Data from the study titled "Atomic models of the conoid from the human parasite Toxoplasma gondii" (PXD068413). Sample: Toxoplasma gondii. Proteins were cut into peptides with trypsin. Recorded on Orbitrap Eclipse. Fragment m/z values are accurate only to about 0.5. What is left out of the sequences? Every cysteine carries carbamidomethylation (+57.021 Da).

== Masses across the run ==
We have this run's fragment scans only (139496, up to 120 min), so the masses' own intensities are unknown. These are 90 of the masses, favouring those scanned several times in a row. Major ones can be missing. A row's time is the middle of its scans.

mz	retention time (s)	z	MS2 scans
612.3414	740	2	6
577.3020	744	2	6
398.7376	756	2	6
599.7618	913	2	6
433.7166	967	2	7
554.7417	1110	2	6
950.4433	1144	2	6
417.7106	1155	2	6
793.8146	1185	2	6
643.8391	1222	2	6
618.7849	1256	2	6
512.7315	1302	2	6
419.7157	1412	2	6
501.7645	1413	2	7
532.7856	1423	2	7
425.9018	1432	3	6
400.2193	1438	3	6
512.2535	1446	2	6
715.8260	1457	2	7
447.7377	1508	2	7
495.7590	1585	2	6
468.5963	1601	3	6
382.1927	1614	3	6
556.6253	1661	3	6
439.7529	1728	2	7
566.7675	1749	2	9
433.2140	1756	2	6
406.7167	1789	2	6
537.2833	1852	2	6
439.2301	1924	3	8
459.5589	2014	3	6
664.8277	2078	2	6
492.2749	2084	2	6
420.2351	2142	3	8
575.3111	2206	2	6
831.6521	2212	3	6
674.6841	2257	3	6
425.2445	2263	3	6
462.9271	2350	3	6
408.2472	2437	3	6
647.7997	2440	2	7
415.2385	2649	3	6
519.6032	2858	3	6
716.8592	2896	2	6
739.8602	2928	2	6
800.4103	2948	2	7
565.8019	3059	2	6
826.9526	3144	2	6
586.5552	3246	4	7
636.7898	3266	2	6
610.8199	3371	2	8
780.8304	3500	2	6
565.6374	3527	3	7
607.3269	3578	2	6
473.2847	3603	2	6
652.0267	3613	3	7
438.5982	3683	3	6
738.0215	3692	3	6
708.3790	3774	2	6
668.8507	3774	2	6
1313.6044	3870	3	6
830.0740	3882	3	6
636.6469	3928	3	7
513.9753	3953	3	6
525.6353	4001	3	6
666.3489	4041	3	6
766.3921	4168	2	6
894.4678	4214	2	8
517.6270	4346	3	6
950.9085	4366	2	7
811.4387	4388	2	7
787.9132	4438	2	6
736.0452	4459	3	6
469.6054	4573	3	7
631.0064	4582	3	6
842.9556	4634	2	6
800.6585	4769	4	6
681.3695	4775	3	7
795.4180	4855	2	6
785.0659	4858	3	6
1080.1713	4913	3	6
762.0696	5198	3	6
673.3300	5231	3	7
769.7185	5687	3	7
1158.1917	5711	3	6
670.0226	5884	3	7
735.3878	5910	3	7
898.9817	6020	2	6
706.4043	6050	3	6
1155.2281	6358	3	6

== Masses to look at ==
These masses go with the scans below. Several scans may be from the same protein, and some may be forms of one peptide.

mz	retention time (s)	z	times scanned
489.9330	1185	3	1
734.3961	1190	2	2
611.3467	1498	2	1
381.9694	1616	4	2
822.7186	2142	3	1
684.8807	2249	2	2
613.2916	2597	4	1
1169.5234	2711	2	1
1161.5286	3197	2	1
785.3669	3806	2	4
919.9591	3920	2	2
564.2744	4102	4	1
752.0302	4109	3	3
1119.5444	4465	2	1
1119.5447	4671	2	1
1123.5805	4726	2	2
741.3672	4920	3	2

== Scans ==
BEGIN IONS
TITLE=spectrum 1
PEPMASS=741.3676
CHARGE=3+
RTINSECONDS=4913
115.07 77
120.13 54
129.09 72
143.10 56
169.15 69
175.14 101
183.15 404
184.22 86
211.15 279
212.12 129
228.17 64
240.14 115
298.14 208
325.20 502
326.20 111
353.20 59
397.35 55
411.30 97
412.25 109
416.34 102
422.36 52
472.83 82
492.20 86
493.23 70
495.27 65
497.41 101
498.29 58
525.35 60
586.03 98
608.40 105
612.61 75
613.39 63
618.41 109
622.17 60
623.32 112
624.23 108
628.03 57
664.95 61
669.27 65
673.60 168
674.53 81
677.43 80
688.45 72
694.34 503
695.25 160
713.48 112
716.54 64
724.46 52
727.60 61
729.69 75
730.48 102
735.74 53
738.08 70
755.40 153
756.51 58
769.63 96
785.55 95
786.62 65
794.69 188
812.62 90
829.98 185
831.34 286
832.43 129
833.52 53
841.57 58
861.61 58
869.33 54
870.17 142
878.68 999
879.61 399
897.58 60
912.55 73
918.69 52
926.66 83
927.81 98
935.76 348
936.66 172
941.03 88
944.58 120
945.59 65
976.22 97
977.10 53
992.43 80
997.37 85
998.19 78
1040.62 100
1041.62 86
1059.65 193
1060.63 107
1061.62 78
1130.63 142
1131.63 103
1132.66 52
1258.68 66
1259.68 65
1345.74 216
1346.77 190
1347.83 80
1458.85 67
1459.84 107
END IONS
Possible peptides:
#1 AAPINPAELSQADIHAMWMR	firm
What each peak is:
115.07 a2
143.10 b2
175.14 y1
240.14 b3
325.20 a4
353.20 b4
416.34 y6^2
472.83 y7^2
492.20 y3
623.32 y4
673.60 y11^2
677.43 y5-17
694.34 y5
695.25 y5 iso1
785.55 y13-18^2
794.69 y13^2
829.98 y14^2
831.34 y6
832.43 y6 iso1
878.68 y15^2
926.66 y16-18^2 or y7-18
935.76 y16^2
944.58 y7
945.59 y7 iso1
1040.62 y18^2
1059.65 y8
1060.63 y8 iso1
1130.63 y9
1131.63 y9 iso1
1258.68 y10
1259.68 y10 iso1
1345.74 y11
1346.77 y11 iso1
1458.85 y12

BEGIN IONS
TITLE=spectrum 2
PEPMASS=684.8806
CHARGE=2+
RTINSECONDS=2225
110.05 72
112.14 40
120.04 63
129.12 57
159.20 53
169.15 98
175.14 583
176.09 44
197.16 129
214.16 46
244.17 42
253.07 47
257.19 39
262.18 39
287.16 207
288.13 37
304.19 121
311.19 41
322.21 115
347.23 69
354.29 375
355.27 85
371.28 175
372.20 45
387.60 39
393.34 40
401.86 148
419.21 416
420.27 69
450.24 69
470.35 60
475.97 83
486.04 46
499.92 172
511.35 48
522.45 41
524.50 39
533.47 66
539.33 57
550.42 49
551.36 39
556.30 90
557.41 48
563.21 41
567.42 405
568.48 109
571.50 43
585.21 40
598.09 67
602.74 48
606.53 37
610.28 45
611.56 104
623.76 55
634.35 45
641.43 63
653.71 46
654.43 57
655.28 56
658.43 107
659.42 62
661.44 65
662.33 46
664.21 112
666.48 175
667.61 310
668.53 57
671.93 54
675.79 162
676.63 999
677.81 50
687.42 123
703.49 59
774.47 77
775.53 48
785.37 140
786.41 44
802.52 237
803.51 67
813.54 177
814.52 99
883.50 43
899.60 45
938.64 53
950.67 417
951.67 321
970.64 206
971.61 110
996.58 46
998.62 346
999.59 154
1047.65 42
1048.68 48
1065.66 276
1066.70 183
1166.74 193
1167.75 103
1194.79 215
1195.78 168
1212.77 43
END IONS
Possible peptides:
#1 FRDHFVPVPVR	firm
What each peak is:
110.05 imm H
175.14 y1
257.19 y2-17
287.16 b2-17
304.19 b2
354.29 y3-17
355.27 y3-17 iso1
371.28 y3
372.20 y3 iso1
401.86 b6^2
419.21 b3
420.27 b3 iso1
470.35 y4
475.97 y8^2
499.92 b8^2
539.33 b4-17
550.42 y5-17
556.30 b4
567.42 y5
568.48 y5 iso1
611.56 y10^2
666.48 y6
675.79 parent-18^2
703.49 b5
774.47 a6
785.37 b6-17
786.41 b6-17 iso1
802.52 b6
803.51 b6 iso1
813.54 y7
814.52 y7 iso1
899.60 b7
950.67 y8
951.67 y8 iso1
998.62 b8
999.59 b8 iso1
1047.65 y9-18
1048.68 y9-17
1065.66 y9
1066.70 y9 iso1
1166.74 a10
1194.79 b10
1195.78 b10 iso1

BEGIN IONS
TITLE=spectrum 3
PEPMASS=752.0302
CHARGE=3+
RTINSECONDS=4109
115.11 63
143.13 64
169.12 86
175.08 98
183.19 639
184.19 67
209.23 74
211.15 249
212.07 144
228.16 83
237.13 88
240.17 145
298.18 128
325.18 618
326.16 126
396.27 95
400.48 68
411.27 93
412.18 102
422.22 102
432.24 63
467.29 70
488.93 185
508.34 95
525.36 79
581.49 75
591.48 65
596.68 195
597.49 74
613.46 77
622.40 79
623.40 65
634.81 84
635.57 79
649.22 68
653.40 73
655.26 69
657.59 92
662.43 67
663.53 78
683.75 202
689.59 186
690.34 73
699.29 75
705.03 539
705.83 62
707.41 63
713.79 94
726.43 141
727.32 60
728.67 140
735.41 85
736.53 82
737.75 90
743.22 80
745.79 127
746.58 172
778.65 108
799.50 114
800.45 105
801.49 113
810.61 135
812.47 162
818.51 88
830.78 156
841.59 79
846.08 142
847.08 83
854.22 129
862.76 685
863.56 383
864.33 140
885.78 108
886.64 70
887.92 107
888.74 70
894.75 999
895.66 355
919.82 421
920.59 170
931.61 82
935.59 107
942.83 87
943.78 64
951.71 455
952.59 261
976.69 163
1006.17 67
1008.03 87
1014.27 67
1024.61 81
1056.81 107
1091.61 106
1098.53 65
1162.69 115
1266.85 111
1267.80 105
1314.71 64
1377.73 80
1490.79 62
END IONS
Compared with scan 1, this peptide measures about 31.99 Da heavier. The peaks in common include that scan's b2, b3 and y1. Shifted by that mass, divided by the ion's charge: scan 1's y4 to 655.26, y5 to 726.43, y6^2 to 432.24, y7 to 976.69, y7^2 to 488.93.
Possible peptides:
#1 AAPINPAELSQADIHAM(ox)WM(ox)R	firm
What each peak is:
115.11 a2
143.13 b2
175.08 y1
240.17 b3
432.24 y6^2
467.29 b5
488.93 y7^2
508.34 y3
655.26 y4
689.59 y11^2
705.03 y18^3
726.43 y5
727.32 y5 iso1
728.67 y19^3
810.61 y13^2
846.08 y14^2
885.78 y15-18^2
894.75 y15^2
951.71 y16^2
976.69 y7
1008.03 y17^2
1056.81 y18^2
1091.61 y8
1162.69 y9
1377.73 y11
1490.79 y12

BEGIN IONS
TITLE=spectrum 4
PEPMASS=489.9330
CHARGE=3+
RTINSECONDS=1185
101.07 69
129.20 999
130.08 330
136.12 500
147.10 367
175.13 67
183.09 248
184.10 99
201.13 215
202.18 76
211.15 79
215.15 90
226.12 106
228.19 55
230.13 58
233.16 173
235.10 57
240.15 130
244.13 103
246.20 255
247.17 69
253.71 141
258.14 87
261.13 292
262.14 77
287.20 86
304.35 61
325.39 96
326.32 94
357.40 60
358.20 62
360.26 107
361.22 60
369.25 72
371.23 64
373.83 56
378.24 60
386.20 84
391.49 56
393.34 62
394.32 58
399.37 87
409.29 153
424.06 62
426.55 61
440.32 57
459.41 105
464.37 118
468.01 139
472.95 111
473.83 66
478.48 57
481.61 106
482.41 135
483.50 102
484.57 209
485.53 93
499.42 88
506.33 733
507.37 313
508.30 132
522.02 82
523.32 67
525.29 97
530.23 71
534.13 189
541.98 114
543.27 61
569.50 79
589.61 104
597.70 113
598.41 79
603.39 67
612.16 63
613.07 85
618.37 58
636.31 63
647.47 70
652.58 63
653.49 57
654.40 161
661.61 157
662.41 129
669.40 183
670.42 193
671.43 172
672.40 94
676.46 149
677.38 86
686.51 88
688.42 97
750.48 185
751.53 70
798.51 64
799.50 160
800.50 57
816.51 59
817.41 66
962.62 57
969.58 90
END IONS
Possible peptides:
#1 KQELGDKYPYVK	firm
What each peak is:
101.07 a1
129.20 b2^2 or y1-18
136.12 imm Y
147.10 y1
228.19 y2-18
240.15 b2-17
246.20 y2
253.71 y4^2
358.20 a3
369.25 b3-17
386.20 b3
399.37 y6^2
409.29 y3
472.95 b8-18^2
499.42 b4
506.33 y4
507.37 y4 iso1
541.98 y9^2
661.61 b11^2 or y11-18^2
669.40 y5
670.42 y11^2
799.50 b7
800.50 b7 iso1
962.62 b8
969.58 y8

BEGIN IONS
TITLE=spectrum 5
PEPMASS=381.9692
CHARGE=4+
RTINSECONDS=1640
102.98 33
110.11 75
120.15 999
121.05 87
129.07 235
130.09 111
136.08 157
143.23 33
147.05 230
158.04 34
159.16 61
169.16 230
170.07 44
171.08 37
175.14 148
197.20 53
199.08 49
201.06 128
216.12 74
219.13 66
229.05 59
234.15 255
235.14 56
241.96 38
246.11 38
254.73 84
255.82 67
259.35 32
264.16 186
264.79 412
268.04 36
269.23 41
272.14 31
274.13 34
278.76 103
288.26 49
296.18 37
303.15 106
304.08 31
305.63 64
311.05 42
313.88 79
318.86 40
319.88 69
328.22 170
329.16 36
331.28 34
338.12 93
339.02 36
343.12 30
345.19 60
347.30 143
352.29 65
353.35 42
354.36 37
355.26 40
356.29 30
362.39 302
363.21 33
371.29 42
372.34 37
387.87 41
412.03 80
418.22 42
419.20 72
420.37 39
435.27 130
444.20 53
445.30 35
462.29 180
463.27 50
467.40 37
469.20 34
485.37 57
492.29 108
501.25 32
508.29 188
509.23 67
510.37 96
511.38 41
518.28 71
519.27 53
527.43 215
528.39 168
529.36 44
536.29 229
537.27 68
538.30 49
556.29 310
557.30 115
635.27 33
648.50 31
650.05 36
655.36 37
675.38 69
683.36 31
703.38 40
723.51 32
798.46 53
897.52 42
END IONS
Compared with scan 2, the neutral mass is about 156.10 Da heavier. The peaks in common include scan 2's b3, b4, b5 and y1. Shifted by that mass: scan 2's y3 to 527.43 (y4 here), y5 to 723.51 (y6 here).
Possible peptides:
#1 FRDHFVPVPVRR	firm
What each peak is:
110.11 imm H
120.15 imm F
175.14 y1
264.16 y4^2
278.76 b4^2
331.28 y2
362.39 y6^2
412.03 y7^2
419.20 b3
510.37 y4-17
511.38 y4-17 iso1
527.43 y4
556.29 b4
557.30 b4 iso1
703.38 b5
723.51 y6

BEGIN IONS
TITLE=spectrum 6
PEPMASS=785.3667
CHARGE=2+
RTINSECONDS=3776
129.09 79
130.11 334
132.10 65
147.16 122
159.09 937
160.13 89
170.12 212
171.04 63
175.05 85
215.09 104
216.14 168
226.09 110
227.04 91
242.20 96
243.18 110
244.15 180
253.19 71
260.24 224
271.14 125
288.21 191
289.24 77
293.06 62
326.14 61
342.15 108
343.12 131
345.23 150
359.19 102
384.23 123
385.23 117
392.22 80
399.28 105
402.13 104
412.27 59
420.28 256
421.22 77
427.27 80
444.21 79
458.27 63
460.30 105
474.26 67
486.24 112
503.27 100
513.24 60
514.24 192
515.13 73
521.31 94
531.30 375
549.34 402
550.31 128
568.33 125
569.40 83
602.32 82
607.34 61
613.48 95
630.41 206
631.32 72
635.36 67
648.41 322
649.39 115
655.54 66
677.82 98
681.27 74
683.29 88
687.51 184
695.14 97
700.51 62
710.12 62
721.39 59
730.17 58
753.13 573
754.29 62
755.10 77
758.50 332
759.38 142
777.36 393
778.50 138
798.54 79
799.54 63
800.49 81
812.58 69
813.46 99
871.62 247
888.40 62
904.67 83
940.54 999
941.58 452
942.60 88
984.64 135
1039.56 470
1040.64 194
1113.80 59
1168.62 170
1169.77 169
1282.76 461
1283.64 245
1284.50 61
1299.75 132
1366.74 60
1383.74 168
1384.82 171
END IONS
Possible peptides:
#1 WTNEVYEVECIK	firm
What each peak is:
129.09 y1-18
130.11 y1-17
147.16 y1
242.20 y2-18
260.24 y2 or a2
288.21 b2
384.23 b3-18
402.13 b3
420.28 y3
421.22 y3 iso1
503.27 a4
513.24 b4-18
514.24 b4-17
515.13 b4-17 iso1
531.30 b4
549.34 y4
550.31 y4 iso1
602.32 a5
630.41 b5 or y5-18
648.41 y5
649.39 y5 iso1
777.36 y6
778.50 y6 iso1
940.54 y7
941.58 y7 iso1
1039.56 y8
1040.64 y8 iso1
1168.62 y9
1282.76 y10
1283.64 y10 iso1
1366.74 y11-17
1383.74 y11
1384.82 y11 iso1

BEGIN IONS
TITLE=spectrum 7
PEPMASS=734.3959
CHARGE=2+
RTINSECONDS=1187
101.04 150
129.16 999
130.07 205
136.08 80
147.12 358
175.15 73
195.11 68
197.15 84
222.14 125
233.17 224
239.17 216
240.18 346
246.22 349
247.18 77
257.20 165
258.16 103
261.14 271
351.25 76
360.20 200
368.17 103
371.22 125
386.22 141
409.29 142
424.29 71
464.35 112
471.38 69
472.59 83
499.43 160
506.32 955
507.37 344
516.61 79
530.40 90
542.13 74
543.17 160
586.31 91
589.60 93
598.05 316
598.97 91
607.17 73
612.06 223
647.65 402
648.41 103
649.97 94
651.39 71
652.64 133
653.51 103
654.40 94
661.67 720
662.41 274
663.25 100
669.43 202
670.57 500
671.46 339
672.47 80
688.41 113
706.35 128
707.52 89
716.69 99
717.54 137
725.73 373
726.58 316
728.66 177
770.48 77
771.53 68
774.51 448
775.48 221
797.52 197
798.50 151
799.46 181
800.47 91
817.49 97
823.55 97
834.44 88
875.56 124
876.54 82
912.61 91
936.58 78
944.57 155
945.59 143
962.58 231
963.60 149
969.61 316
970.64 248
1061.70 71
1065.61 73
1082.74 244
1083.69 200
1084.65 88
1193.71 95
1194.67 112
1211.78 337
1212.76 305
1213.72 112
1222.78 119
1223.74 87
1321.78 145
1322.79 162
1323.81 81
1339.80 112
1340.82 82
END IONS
The same neutral mass as scan 4, at another charge and at about the same time. Recurring here: scan 4's y1, y2, y3, y4, y5, y8, y9^2 and y11^2.
Possible peptides:
#1 KQELGDKYPYVK	firm
What each peak is:
129.16 y1-18
136.08 imm Y
147.12 y1
239.17 b2-18
240.18 b2-17
246.22 y2
257.20 b2
368.17 b3-18
386.22 b3
409.29 y3
471.38 a4
499.43 b4
506.32 y4
507.37 y4 iso1
542.13 y9^2
651.39 y5-18
661.67 b11^2 or y11-18^2
669.43 y5
670.57 y11^2
725.73 parent-18^2
797.52 y6
799.46 b7
800.47 b7 iso1
912.61 y7
944.57 b8-18
962.58 b8
963.60 b8 iso1
969.61 y8
970.64 y8 iso1
1065.61 y9-17
1082.74 y9
1083.69 y9 iso1
1193.71 y10-18
1194.67 y10-17 or a10
1211.78 y10
1212.76 y10 iso1
1222.78 b10
1223.74 b10 iso1
1321.78 b11
1322.79 y11-17
1323.81 y11-17 iso1
1339.80 y11
1340.82 y11 iso1

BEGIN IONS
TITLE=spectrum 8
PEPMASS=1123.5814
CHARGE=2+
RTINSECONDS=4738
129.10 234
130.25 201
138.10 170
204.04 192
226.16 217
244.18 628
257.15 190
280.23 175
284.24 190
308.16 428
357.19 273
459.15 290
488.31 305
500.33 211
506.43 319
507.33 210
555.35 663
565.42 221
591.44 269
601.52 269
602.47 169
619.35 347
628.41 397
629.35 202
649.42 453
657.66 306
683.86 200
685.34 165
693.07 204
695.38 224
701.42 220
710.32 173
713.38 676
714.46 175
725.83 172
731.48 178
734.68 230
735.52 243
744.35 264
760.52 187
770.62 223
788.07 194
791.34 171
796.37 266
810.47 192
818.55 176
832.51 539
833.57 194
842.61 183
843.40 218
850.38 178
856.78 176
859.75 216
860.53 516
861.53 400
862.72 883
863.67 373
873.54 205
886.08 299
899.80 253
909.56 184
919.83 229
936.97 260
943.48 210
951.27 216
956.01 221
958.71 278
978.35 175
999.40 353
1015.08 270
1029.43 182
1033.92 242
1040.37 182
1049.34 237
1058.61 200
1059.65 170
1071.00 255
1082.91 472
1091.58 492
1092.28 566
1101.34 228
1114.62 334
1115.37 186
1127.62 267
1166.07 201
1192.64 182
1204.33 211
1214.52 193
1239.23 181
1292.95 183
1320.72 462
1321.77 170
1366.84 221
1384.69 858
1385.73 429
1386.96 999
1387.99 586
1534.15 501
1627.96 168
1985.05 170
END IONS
Possible peptides:
#1 EAEM(ox)VHFPAVEGAPPLPTIPK	firm
What each peak is:
129.10 y1-18
226.16 y2-18
244.18 y2
357.19 y3
459.15 b4-18
555.35 y5
657.66 b12^2
693.07 b13^2
695.38 b6-18
713.38 b6
714.46 b6 iso1
832.51 a7
842.61 b7-18
860.53 b7
862.72 y8
863.67 y8 iso1
1114.62 parent-18^2
1127.62 b10
1366.84 b13-18
1384.69 b13
1385.73 b13 iso1
1386.96 y14
1387.99 y14 iso1
1534.15 y15
1985.05 b19-18

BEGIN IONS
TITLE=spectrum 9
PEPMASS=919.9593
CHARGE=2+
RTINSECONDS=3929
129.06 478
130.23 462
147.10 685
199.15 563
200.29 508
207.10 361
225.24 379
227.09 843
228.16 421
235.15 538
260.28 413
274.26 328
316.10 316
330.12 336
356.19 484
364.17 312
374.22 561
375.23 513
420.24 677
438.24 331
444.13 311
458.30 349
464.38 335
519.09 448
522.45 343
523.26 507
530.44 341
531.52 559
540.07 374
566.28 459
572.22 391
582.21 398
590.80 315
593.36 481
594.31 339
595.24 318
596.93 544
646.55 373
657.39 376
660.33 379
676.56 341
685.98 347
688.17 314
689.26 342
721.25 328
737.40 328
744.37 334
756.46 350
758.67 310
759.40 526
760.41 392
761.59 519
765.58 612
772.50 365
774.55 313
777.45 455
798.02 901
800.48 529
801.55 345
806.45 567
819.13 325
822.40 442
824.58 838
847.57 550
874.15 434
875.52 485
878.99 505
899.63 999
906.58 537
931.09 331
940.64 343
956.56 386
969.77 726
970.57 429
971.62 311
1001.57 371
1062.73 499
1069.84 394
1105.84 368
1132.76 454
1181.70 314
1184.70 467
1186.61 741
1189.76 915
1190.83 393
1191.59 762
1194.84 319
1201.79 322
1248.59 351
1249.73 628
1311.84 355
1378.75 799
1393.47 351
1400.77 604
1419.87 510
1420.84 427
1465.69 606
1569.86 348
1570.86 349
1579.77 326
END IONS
Compared with scan 6, the neutral mass is about 269.19 Da heavier. Shared peaks include that scan's y1, y3 and y6. Shifted by that mass: scan 6's b4 to 800.48 (b6 here).
Possible peptides:
#1 IRWTNEVYEVECIK	firm
What each peak is:
147.10 y1
260.28 y2
420.24 y3
438.24 b3-18
777.45 y6
800.48 b6
801.55 b6 iso1
1191.59 b9
1569.86 y12
1570.86 y12 iso1
1579.77 b12

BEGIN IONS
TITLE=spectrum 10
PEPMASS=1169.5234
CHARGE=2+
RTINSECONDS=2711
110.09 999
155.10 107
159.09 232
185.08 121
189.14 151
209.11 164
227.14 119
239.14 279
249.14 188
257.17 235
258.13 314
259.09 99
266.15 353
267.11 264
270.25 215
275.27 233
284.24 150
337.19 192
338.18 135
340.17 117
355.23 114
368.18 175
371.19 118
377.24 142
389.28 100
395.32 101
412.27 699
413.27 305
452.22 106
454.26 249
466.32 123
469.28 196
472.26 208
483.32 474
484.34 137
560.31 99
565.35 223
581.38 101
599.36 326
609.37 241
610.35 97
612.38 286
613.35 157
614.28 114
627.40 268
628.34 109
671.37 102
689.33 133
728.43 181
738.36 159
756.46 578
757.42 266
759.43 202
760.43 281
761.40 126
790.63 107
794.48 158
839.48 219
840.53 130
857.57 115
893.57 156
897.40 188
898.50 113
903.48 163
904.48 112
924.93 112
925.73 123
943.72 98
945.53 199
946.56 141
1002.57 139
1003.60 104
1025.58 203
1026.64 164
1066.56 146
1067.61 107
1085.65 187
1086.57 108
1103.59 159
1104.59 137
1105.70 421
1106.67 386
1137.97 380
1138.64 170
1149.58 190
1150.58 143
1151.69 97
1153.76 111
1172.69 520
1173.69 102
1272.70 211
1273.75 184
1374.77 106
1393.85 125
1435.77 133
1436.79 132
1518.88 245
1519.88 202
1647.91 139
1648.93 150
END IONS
Possible peptides:
#1 STVTTHEM(ox)YTPEWFEAHQK	firm
What each peak is:
110.09 imm H
159.09 imm W
189.14 b2
257.17 y2-18
270.25 b3-18
275.27 y2
371.19 b4-18
389.28 b4
395.32 y3-17
412.27 y3
466.32 y4-17
472.26 b5-18
483.32 y4
484.34 y4 iso1
599.36 a6
609.37 b6-18
610.35 b6-18 iso1
612.38 y5
627.40 b6
628.34 b6 iso1
728.43 a7
738.36 b7-18
756.46 b7
757.42 b7 iso1
759.43 y6
903.48 b8
904.48 b8 iso1
924.93 y14^2
945.53 y7
946.56 y7 iso1
1066.56 b9
1067.61 b9 iso1
1149.58 b10-18
1150.58 b10-18 iso1
1272.70 y10
1273.75 y10 iso1
1435.77 y11
1436.79 y11 iso1

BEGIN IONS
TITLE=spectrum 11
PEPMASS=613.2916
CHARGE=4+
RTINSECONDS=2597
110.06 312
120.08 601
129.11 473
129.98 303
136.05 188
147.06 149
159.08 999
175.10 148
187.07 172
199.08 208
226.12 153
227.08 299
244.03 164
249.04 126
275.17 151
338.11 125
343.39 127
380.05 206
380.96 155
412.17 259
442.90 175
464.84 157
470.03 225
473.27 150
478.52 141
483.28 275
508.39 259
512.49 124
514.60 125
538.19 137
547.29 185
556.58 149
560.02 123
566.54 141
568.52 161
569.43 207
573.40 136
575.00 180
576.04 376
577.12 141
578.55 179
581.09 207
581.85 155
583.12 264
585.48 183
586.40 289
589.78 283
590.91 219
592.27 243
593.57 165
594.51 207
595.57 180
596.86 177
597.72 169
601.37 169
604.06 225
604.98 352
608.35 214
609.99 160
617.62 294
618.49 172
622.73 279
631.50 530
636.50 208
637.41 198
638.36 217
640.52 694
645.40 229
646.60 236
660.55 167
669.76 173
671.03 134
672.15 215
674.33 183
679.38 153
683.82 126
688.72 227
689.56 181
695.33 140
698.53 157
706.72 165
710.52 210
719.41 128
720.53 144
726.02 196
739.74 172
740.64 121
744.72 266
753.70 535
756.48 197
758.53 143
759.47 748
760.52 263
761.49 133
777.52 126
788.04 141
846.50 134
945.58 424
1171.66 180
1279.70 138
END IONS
Against scan 10, this peptide measures about 112.11 Da heavier. Recurring here: that scan's y2, y3, y4, y6 and y7.
Possible peptides:
#1 KSTVTTHEMYTPEWFEAHQK	firm
What each peak is:
110.06 imm H
120.08 imm F
129.11 y1-18
136.05 imm Y
147.06 y1
159.08 imm W
275.17 y2
412.17 y3
442.90 b8^2
483.28 y4
508.39 b9^2
589.78 b10^2
601.37 b6-17
631.50 b11-18^2
640.52 b11^2
753.70 b13^2
759.47 y6
760.52 y6 iso1
846.50 b14^2
945.58 y7
1171.66 y9
1279.70 b11

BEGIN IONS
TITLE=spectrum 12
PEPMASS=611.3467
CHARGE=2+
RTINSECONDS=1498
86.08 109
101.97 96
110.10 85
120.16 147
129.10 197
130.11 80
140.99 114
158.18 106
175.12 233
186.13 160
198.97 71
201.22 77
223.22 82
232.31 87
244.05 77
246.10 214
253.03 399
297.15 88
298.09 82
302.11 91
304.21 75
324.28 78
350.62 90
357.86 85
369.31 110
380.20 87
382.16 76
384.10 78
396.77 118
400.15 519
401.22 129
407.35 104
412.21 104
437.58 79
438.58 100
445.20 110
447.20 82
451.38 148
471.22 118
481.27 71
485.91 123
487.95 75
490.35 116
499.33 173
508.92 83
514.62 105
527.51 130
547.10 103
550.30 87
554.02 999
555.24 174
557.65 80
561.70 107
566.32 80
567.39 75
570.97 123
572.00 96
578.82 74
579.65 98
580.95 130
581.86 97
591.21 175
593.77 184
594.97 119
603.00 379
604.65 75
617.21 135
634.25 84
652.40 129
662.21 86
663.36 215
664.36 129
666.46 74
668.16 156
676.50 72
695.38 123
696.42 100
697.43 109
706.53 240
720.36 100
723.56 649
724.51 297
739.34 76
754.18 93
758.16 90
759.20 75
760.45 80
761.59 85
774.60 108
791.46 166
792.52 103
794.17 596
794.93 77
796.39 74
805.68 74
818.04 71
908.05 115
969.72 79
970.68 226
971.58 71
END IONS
Relative to scan 5, the neutral mass is about 303.17 Da lighter. Shared peaks include scan 5's y1, y4 and y6. Moved by the same mass: scan 5's b4 to 253.03 (b2 here), b5 to 400.15 (b3 here).
Possible peptides:
#1 DHFVPVPVRR	firm
What each peak is:
110.10 imm H
120.16 imm F
158.18 y1-17
175.12 y1
253.03 b2
382.16 b3-18
400.15 b3
401.22 b3 iso1
471.22 a4
481.27 b4-18
499.33 b4
527.51 y4
554.02 y9^2
695.38 b6
723.56 y6
724.51 y6 iso1
805.68 y7-17
969.72 y8

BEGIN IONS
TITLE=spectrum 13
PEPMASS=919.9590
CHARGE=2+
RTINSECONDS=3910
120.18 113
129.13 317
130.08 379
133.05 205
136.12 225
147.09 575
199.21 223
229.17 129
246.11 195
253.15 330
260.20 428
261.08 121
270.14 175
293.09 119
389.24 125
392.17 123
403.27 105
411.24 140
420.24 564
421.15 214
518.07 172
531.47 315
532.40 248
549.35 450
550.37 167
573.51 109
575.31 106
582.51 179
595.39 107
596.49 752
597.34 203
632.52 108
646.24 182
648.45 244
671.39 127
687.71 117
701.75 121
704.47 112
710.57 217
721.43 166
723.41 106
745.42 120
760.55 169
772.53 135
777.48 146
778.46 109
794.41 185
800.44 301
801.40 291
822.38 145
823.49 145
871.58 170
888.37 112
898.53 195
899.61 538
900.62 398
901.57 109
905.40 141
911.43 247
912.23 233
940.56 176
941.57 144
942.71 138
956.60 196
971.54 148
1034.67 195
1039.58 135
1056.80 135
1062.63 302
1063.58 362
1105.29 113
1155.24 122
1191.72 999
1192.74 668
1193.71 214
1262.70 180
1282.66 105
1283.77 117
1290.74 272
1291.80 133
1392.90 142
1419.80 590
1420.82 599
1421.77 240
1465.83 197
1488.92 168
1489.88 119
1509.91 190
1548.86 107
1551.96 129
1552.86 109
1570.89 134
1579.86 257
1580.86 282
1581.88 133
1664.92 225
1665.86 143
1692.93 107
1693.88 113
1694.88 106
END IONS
The same precursor as scan 9 and at about the same time. The peaks in common include that scan's b6, b9, b12, y1, y2, y3 and y6.
Possible peptides:
#1 IRWTNEVYEVECIK	firm
What each peak is:
129.13 y1-18
136.12 imm Y
147.09 y1
260.20 y2
270.14 b2
403.27 y3-17
420.24 y3
421.15 y3 iso1
549.35 y4
550.37 y4 iso1
596.49 b9^2
648.45 y5
671.39 b5
772.53 a6
777.48 y6
800.44 b6
871.58 a7
899.61 b7
900.62 b7 iso1
940.56 y7
1034.67 a8
1039.58 y8
1062.63 b8
1191.72 b9
1192.74 b9 iso1
1262.70 a10
1282.66 y10
1290.74 b10
1291.80 b10 iso1
1419.80 b11
1420.82 b11 iso1
1579.86 b12
1580.86 b12 iso1
1664.92 a13
1692.93 b13
1693.88 b13 iso1

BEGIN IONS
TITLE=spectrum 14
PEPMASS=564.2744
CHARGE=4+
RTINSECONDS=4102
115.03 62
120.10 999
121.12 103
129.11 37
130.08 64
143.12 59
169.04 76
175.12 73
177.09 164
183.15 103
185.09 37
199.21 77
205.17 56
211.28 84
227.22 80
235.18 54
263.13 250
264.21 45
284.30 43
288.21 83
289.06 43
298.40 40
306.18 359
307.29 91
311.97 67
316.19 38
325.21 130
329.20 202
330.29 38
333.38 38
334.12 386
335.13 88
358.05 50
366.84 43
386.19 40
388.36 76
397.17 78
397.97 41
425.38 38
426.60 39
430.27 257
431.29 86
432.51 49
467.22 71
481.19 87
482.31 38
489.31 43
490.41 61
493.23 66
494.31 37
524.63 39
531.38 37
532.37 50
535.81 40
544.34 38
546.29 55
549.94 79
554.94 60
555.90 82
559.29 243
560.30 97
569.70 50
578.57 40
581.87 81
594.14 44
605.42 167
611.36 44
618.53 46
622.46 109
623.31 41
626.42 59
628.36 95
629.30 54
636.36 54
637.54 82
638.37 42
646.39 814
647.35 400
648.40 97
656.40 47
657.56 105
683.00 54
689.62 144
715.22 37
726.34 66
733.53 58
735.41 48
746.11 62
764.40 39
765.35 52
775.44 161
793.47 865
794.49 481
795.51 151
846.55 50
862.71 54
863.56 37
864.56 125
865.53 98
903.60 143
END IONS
The same neutral mass as scan 3, in a different charge state and at about the same time. The peaks in common include that scan's b2, b5, y1, y5 and y11^2.
Possible peptides:
#1 AAPINPAELSQADIHAM(ox)WM(ox)R	good
What each peak is:
143.12 b2
175.12 y1
325.21 a4
467.22 b5
581.87 y9^2
689.62 y11^2
726.34 y5
764.40 b8

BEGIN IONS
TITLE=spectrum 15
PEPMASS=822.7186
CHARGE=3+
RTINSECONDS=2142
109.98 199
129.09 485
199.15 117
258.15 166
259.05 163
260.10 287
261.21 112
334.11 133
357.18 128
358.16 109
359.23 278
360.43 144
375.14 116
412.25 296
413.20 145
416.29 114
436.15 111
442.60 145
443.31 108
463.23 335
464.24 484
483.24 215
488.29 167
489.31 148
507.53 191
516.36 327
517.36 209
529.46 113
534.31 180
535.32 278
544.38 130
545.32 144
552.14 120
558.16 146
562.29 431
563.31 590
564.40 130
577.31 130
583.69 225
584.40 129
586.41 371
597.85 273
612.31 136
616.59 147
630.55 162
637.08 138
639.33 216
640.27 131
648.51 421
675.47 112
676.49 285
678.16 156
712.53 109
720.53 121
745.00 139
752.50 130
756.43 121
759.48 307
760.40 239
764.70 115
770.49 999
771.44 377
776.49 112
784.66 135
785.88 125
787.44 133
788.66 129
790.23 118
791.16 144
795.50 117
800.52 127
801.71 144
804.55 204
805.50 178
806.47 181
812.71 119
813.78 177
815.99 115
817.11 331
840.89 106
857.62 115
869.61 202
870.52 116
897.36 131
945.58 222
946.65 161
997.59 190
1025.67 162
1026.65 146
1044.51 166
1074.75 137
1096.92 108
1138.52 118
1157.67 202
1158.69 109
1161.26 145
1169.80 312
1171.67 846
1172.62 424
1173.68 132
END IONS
Against scan 11, the neutral mass is about 16.00 Da heavier. The peaks in common include that scan's y3, y4, y6, y7 and y9. Moved by the same mass, divided by the ion's charge: scan 11's b9^2 to 516.36, b10^2 to 597.85, b11^2 to 648.51.
Possible peptides:
#1 KSTVTTHEM(ox)YTPEWFEAHQK	firm
What each peak is:
109.98 imm H
129.09 y1-18
412.25 y3
416.29 b4
483.24 y4
516.36 b9^2
586.41 y9^2
597.85 b10^2
612.31 y5
637.08 y10^2
648.51 b11^2
759.48 y6
817.11 parent-18^3
945.58 y7
946.65 y7 iso1
1074.75 y8
1096.92 b18^2
1169.80 y19^2
1171.67 y9
1172.62 y9 iso1

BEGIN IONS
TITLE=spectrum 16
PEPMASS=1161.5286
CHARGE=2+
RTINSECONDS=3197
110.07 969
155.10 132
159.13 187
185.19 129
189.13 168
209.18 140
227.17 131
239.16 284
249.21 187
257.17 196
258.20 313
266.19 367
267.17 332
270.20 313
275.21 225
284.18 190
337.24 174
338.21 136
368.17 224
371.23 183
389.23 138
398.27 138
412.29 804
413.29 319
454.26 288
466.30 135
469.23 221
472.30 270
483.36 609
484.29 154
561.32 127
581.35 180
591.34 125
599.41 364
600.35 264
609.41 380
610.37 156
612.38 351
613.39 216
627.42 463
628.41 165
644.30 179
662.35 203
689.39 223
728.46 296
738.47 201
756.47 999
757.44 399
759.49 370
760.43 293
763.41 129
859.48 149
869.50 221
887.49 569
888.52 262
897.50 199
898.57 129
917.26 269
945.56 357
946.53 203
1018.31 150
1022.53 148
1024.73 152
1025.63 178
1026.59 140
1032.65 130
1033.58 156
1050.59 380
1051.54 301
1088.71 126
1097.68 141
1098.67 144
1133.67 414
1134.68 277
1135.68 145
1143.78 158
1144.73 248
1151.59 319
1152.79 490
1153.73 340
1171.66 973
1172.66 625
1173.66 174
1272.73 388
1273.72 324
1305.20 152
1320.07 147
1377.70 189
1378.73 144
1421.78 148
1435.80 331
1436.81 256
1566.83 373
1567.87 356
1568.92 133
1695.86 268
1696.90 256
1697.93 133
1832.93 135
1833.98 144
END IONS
Compared with scan 10, this peptide measures about 15.99 Da lighter. Shared peaks include that scan's y2, y3, y4, y5, y6, y7, y10 and y11. Shifted by that mass, divided by the ion's charge: that scan's b8 to 887.49, b9 to 1050.59, y14^2 to 917.26.
Possible peptides:
#1 STVTTHEMYTPEWFEAHQK	firm
What each peak is:
110.07 imm H
159.13 imm W
189.13 b2
257.17 y2-18
258.20 y2-17
270.20 b3-18
275.21 y2
371.23 b4-18
389.23 b4
412.29 y3
466.30 y4-17
472.30 b5-18
483.36 y4
484.29 y4 iso1
599.41 a6
609.41 b6-18
610.37 b6-18 iso1
612.38 y5
627.42 b6
628.41 b6 iso1
689.39 b12^2
728.46 a7
738.47 b7-18
756.47 b7
757.44 b7 iso1
759.49 y6
859.48 a8
869.50 b8-18
887.49 b8
888.52 b8 iso1
917.26 y14^2
945.56 y7
946.53 y7 iso1
1018.31 y16^2
1022.53 a9
1024.73 b17^2
1050.59 b9
1051.54 b9 iso1
1088.71 b18^2
1151.59 b10
1152.79 parent-18^2
1171.66 y9
1172.66 y9 iso1
1272.73 y10
1273.72 y10 iso1
1377.70 b12
1378.73 b12 iso1
1435.80 y11
1436.81 y11 iso1
1566.83 y12
1567.87 y12 iso1
1695.86 y13
1696.90 y13 iso1
1832.93 y14
1833.98 y14 iso1

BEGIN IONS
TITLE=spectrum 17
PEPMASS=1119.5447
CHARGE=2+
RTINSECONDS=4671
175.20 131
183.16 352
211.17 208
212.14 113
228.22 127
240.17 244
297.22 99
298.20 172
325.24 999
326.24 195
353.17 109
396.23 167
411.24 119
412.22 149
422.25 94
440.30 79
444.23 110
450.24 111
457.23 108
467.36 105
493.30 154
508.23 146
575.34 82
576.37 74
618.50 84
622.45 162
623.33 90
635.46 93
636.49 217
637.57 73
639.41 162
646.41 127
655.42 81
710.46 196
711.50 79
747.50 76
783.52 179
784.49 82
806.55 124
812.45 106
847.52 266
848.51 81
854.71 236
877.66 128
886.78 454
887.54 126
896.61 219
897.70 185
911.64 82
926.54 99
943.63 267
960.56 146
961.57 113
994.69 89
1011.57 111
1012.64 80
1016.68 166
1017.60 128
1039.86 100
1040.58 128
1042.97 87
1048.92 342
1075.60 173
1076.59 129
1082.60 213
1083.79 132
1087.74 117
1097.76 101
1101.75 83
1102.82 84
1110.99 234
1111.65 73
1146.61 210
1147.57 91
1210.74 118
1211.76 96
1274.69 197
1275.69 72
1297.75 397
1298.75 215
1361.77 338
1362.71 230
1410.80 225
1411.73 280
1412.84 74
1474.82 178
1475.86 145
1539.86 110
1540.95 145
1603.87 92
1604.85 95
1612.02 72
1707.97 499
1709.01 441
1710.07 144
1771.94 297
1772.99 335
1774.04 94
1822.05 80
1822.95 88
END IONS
Compared with scan 14, this peptide measures about 15.99 Da lighter. Shared peaks include that scan's b5 and y1. Shifted by that mass: that scan's y5 to 710.46.
Possible peptides:
#1 AAPINPAELSQADIHAMWM(ox)R	good
#2 AAPINPAELSQADIHAM(ox)WMR	speculative
What each peak is, taking the likeliest candidate:
175.20 y1
240.17 b3
325.24 a4
353.17 b4
450.24 b5-17
467.36 b5
508.23 y3
618.50 b7-17
635.46 b7
639.41 y4
710.46 y5
711.50 y5 iso1
747.50 b8-17
847.52 y6
848.51 y6 iso1
877.66 b9
886.78 y15^2
960.56 y7
961.57 y7 iso1
1048.92 y18^2
1075.60 y8
1076.59 y8 iso1
1146.61 y9
1147.57 y9 iso1
1274.69 y10
1275.69 y10 iso1
1361.77 y11
1362.71 y11 iso1
1474.82 y12
1475.86 y12 iso1
1603.87 y13
1604.85 y13 iso1
1771.94 y15
1772.99 y15 iso1

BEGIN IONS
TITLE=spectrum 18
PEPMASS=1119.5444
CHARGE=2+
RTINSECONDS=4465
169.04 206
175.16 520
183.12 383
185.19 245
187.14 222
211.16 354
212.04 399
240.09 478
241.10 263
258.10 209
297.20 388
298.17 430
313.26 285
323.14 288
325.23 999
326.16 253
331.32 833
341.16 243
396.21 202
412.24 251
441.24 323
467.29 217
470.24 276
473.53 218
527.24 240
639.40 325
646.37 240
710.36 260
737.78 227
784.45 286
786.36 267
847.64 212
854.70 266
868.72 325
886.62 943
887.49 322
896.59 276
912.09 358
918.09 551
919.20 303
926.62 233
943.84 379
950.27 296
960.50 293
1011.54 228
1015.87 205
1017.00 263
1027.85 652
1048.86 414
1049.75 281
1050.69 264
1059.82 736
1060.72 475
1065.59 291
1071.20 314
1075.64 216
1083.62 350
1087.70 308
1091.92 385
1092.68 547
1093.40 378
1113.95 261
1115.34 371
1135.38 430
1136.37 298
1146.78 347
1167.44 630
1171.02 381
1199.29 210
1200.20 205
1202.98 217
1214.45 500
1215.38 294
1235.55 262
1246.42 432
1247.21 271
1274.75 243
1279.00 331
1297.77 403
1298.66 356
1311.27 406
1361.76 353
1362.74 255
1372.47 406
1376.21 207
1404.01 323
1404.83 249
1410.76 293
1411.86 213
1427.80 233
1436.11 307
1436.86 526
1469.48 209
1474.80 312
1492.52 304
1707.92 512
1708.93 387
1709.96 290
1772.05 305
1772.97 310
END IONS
The same precursor as scan 17, but 3 min earlier. A modification may sit on another residue here, which would move the fragments between the two sites. The peaks in common include that scan's y7, y9, y10, y11, y12, y15, y15^2 and y18^2.
Possible peptides:
#1 AAPINPAELSQADIHAM(ox)WMR	tentative
#2 AAPINPAELSQADIHAMWM(ox)R	tentative
What each peak is, taking the likeliest candidate:
175.16 y1
212.04 a3
240.09 b3
467.29 b5
639.40 y4
710.36 y5
737.78 y12^2
847.64 y6
886.62 y15^2
943.84 y16^2
960.50 y7
1048.86 y18^2
1075.64 y8 or b11-17
1092.68 b11
1146.78 y9
1274.75 y10
1361.76 y11
1362.74 y11 iso1
1474.80 y12
1772.05 y15
1772.97 y15 iso1

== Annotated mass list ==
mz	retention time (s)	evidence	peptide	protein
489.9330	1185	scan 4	KQELGDKYPYVK	ALV1
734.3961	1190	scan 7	KQELGDKYPYVK	ALV1
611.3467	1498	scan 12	DHFVPVPVRR	ALV1
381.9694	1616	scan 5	FRDHFVPVPVRR	ALV1
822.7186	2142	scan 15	KSTVTTHEM(ox)YTPEWFEAHQK	ALV1
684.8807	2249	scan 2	FRDHFVPVPVR	ALV1
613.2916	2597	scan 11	KSTVTTHEMYTPEWFEAHQK	ALV1
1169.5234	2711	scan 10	STVTTHEM(ox)YTPEWFEAHQK	ALV1
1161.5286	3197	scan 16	STVTTHEMYTPEWFEAHQK	ALV1
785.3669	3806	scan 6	WTNEVYEVECIK	ALV1
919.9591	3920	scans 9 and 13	IRWTNEVYEVECIK	ALV1
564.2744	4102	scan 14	AAPINPAELSQADIHAM(ox)WM(ox)R	ALV1
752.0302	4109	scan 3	AAPINPAELSQADIHAM(ox)WM(ox)R	ALV1
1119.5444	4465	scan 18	AAPINPAELSQADIHAM(ox)WMR (site uncertain)	ALV1
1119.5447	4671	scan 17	AAPINPAELSQADIHAMWM(ox)R (site uncertain)	ALV1
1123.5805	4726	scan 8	EAEM(ox)VHFPAVEGAPPLPTIPK	ALV1
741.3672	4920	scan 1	AAPINPAELSQADIHAMWMR	ALV1

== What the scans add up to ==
- Scans 1, 2, 3, 4, 5, 6, 7, 8, 9, 10, 11, 12, 13, 14, 15, 16, 17 and 18: 10 peptides of Alveolin domain containing intermediate filament IMC1 (ALV1, A0A125YFV7). These scans cover residues 295-315, 361-372, 378-391, 420-439, 449-460 and 516-535 of its 609 residues.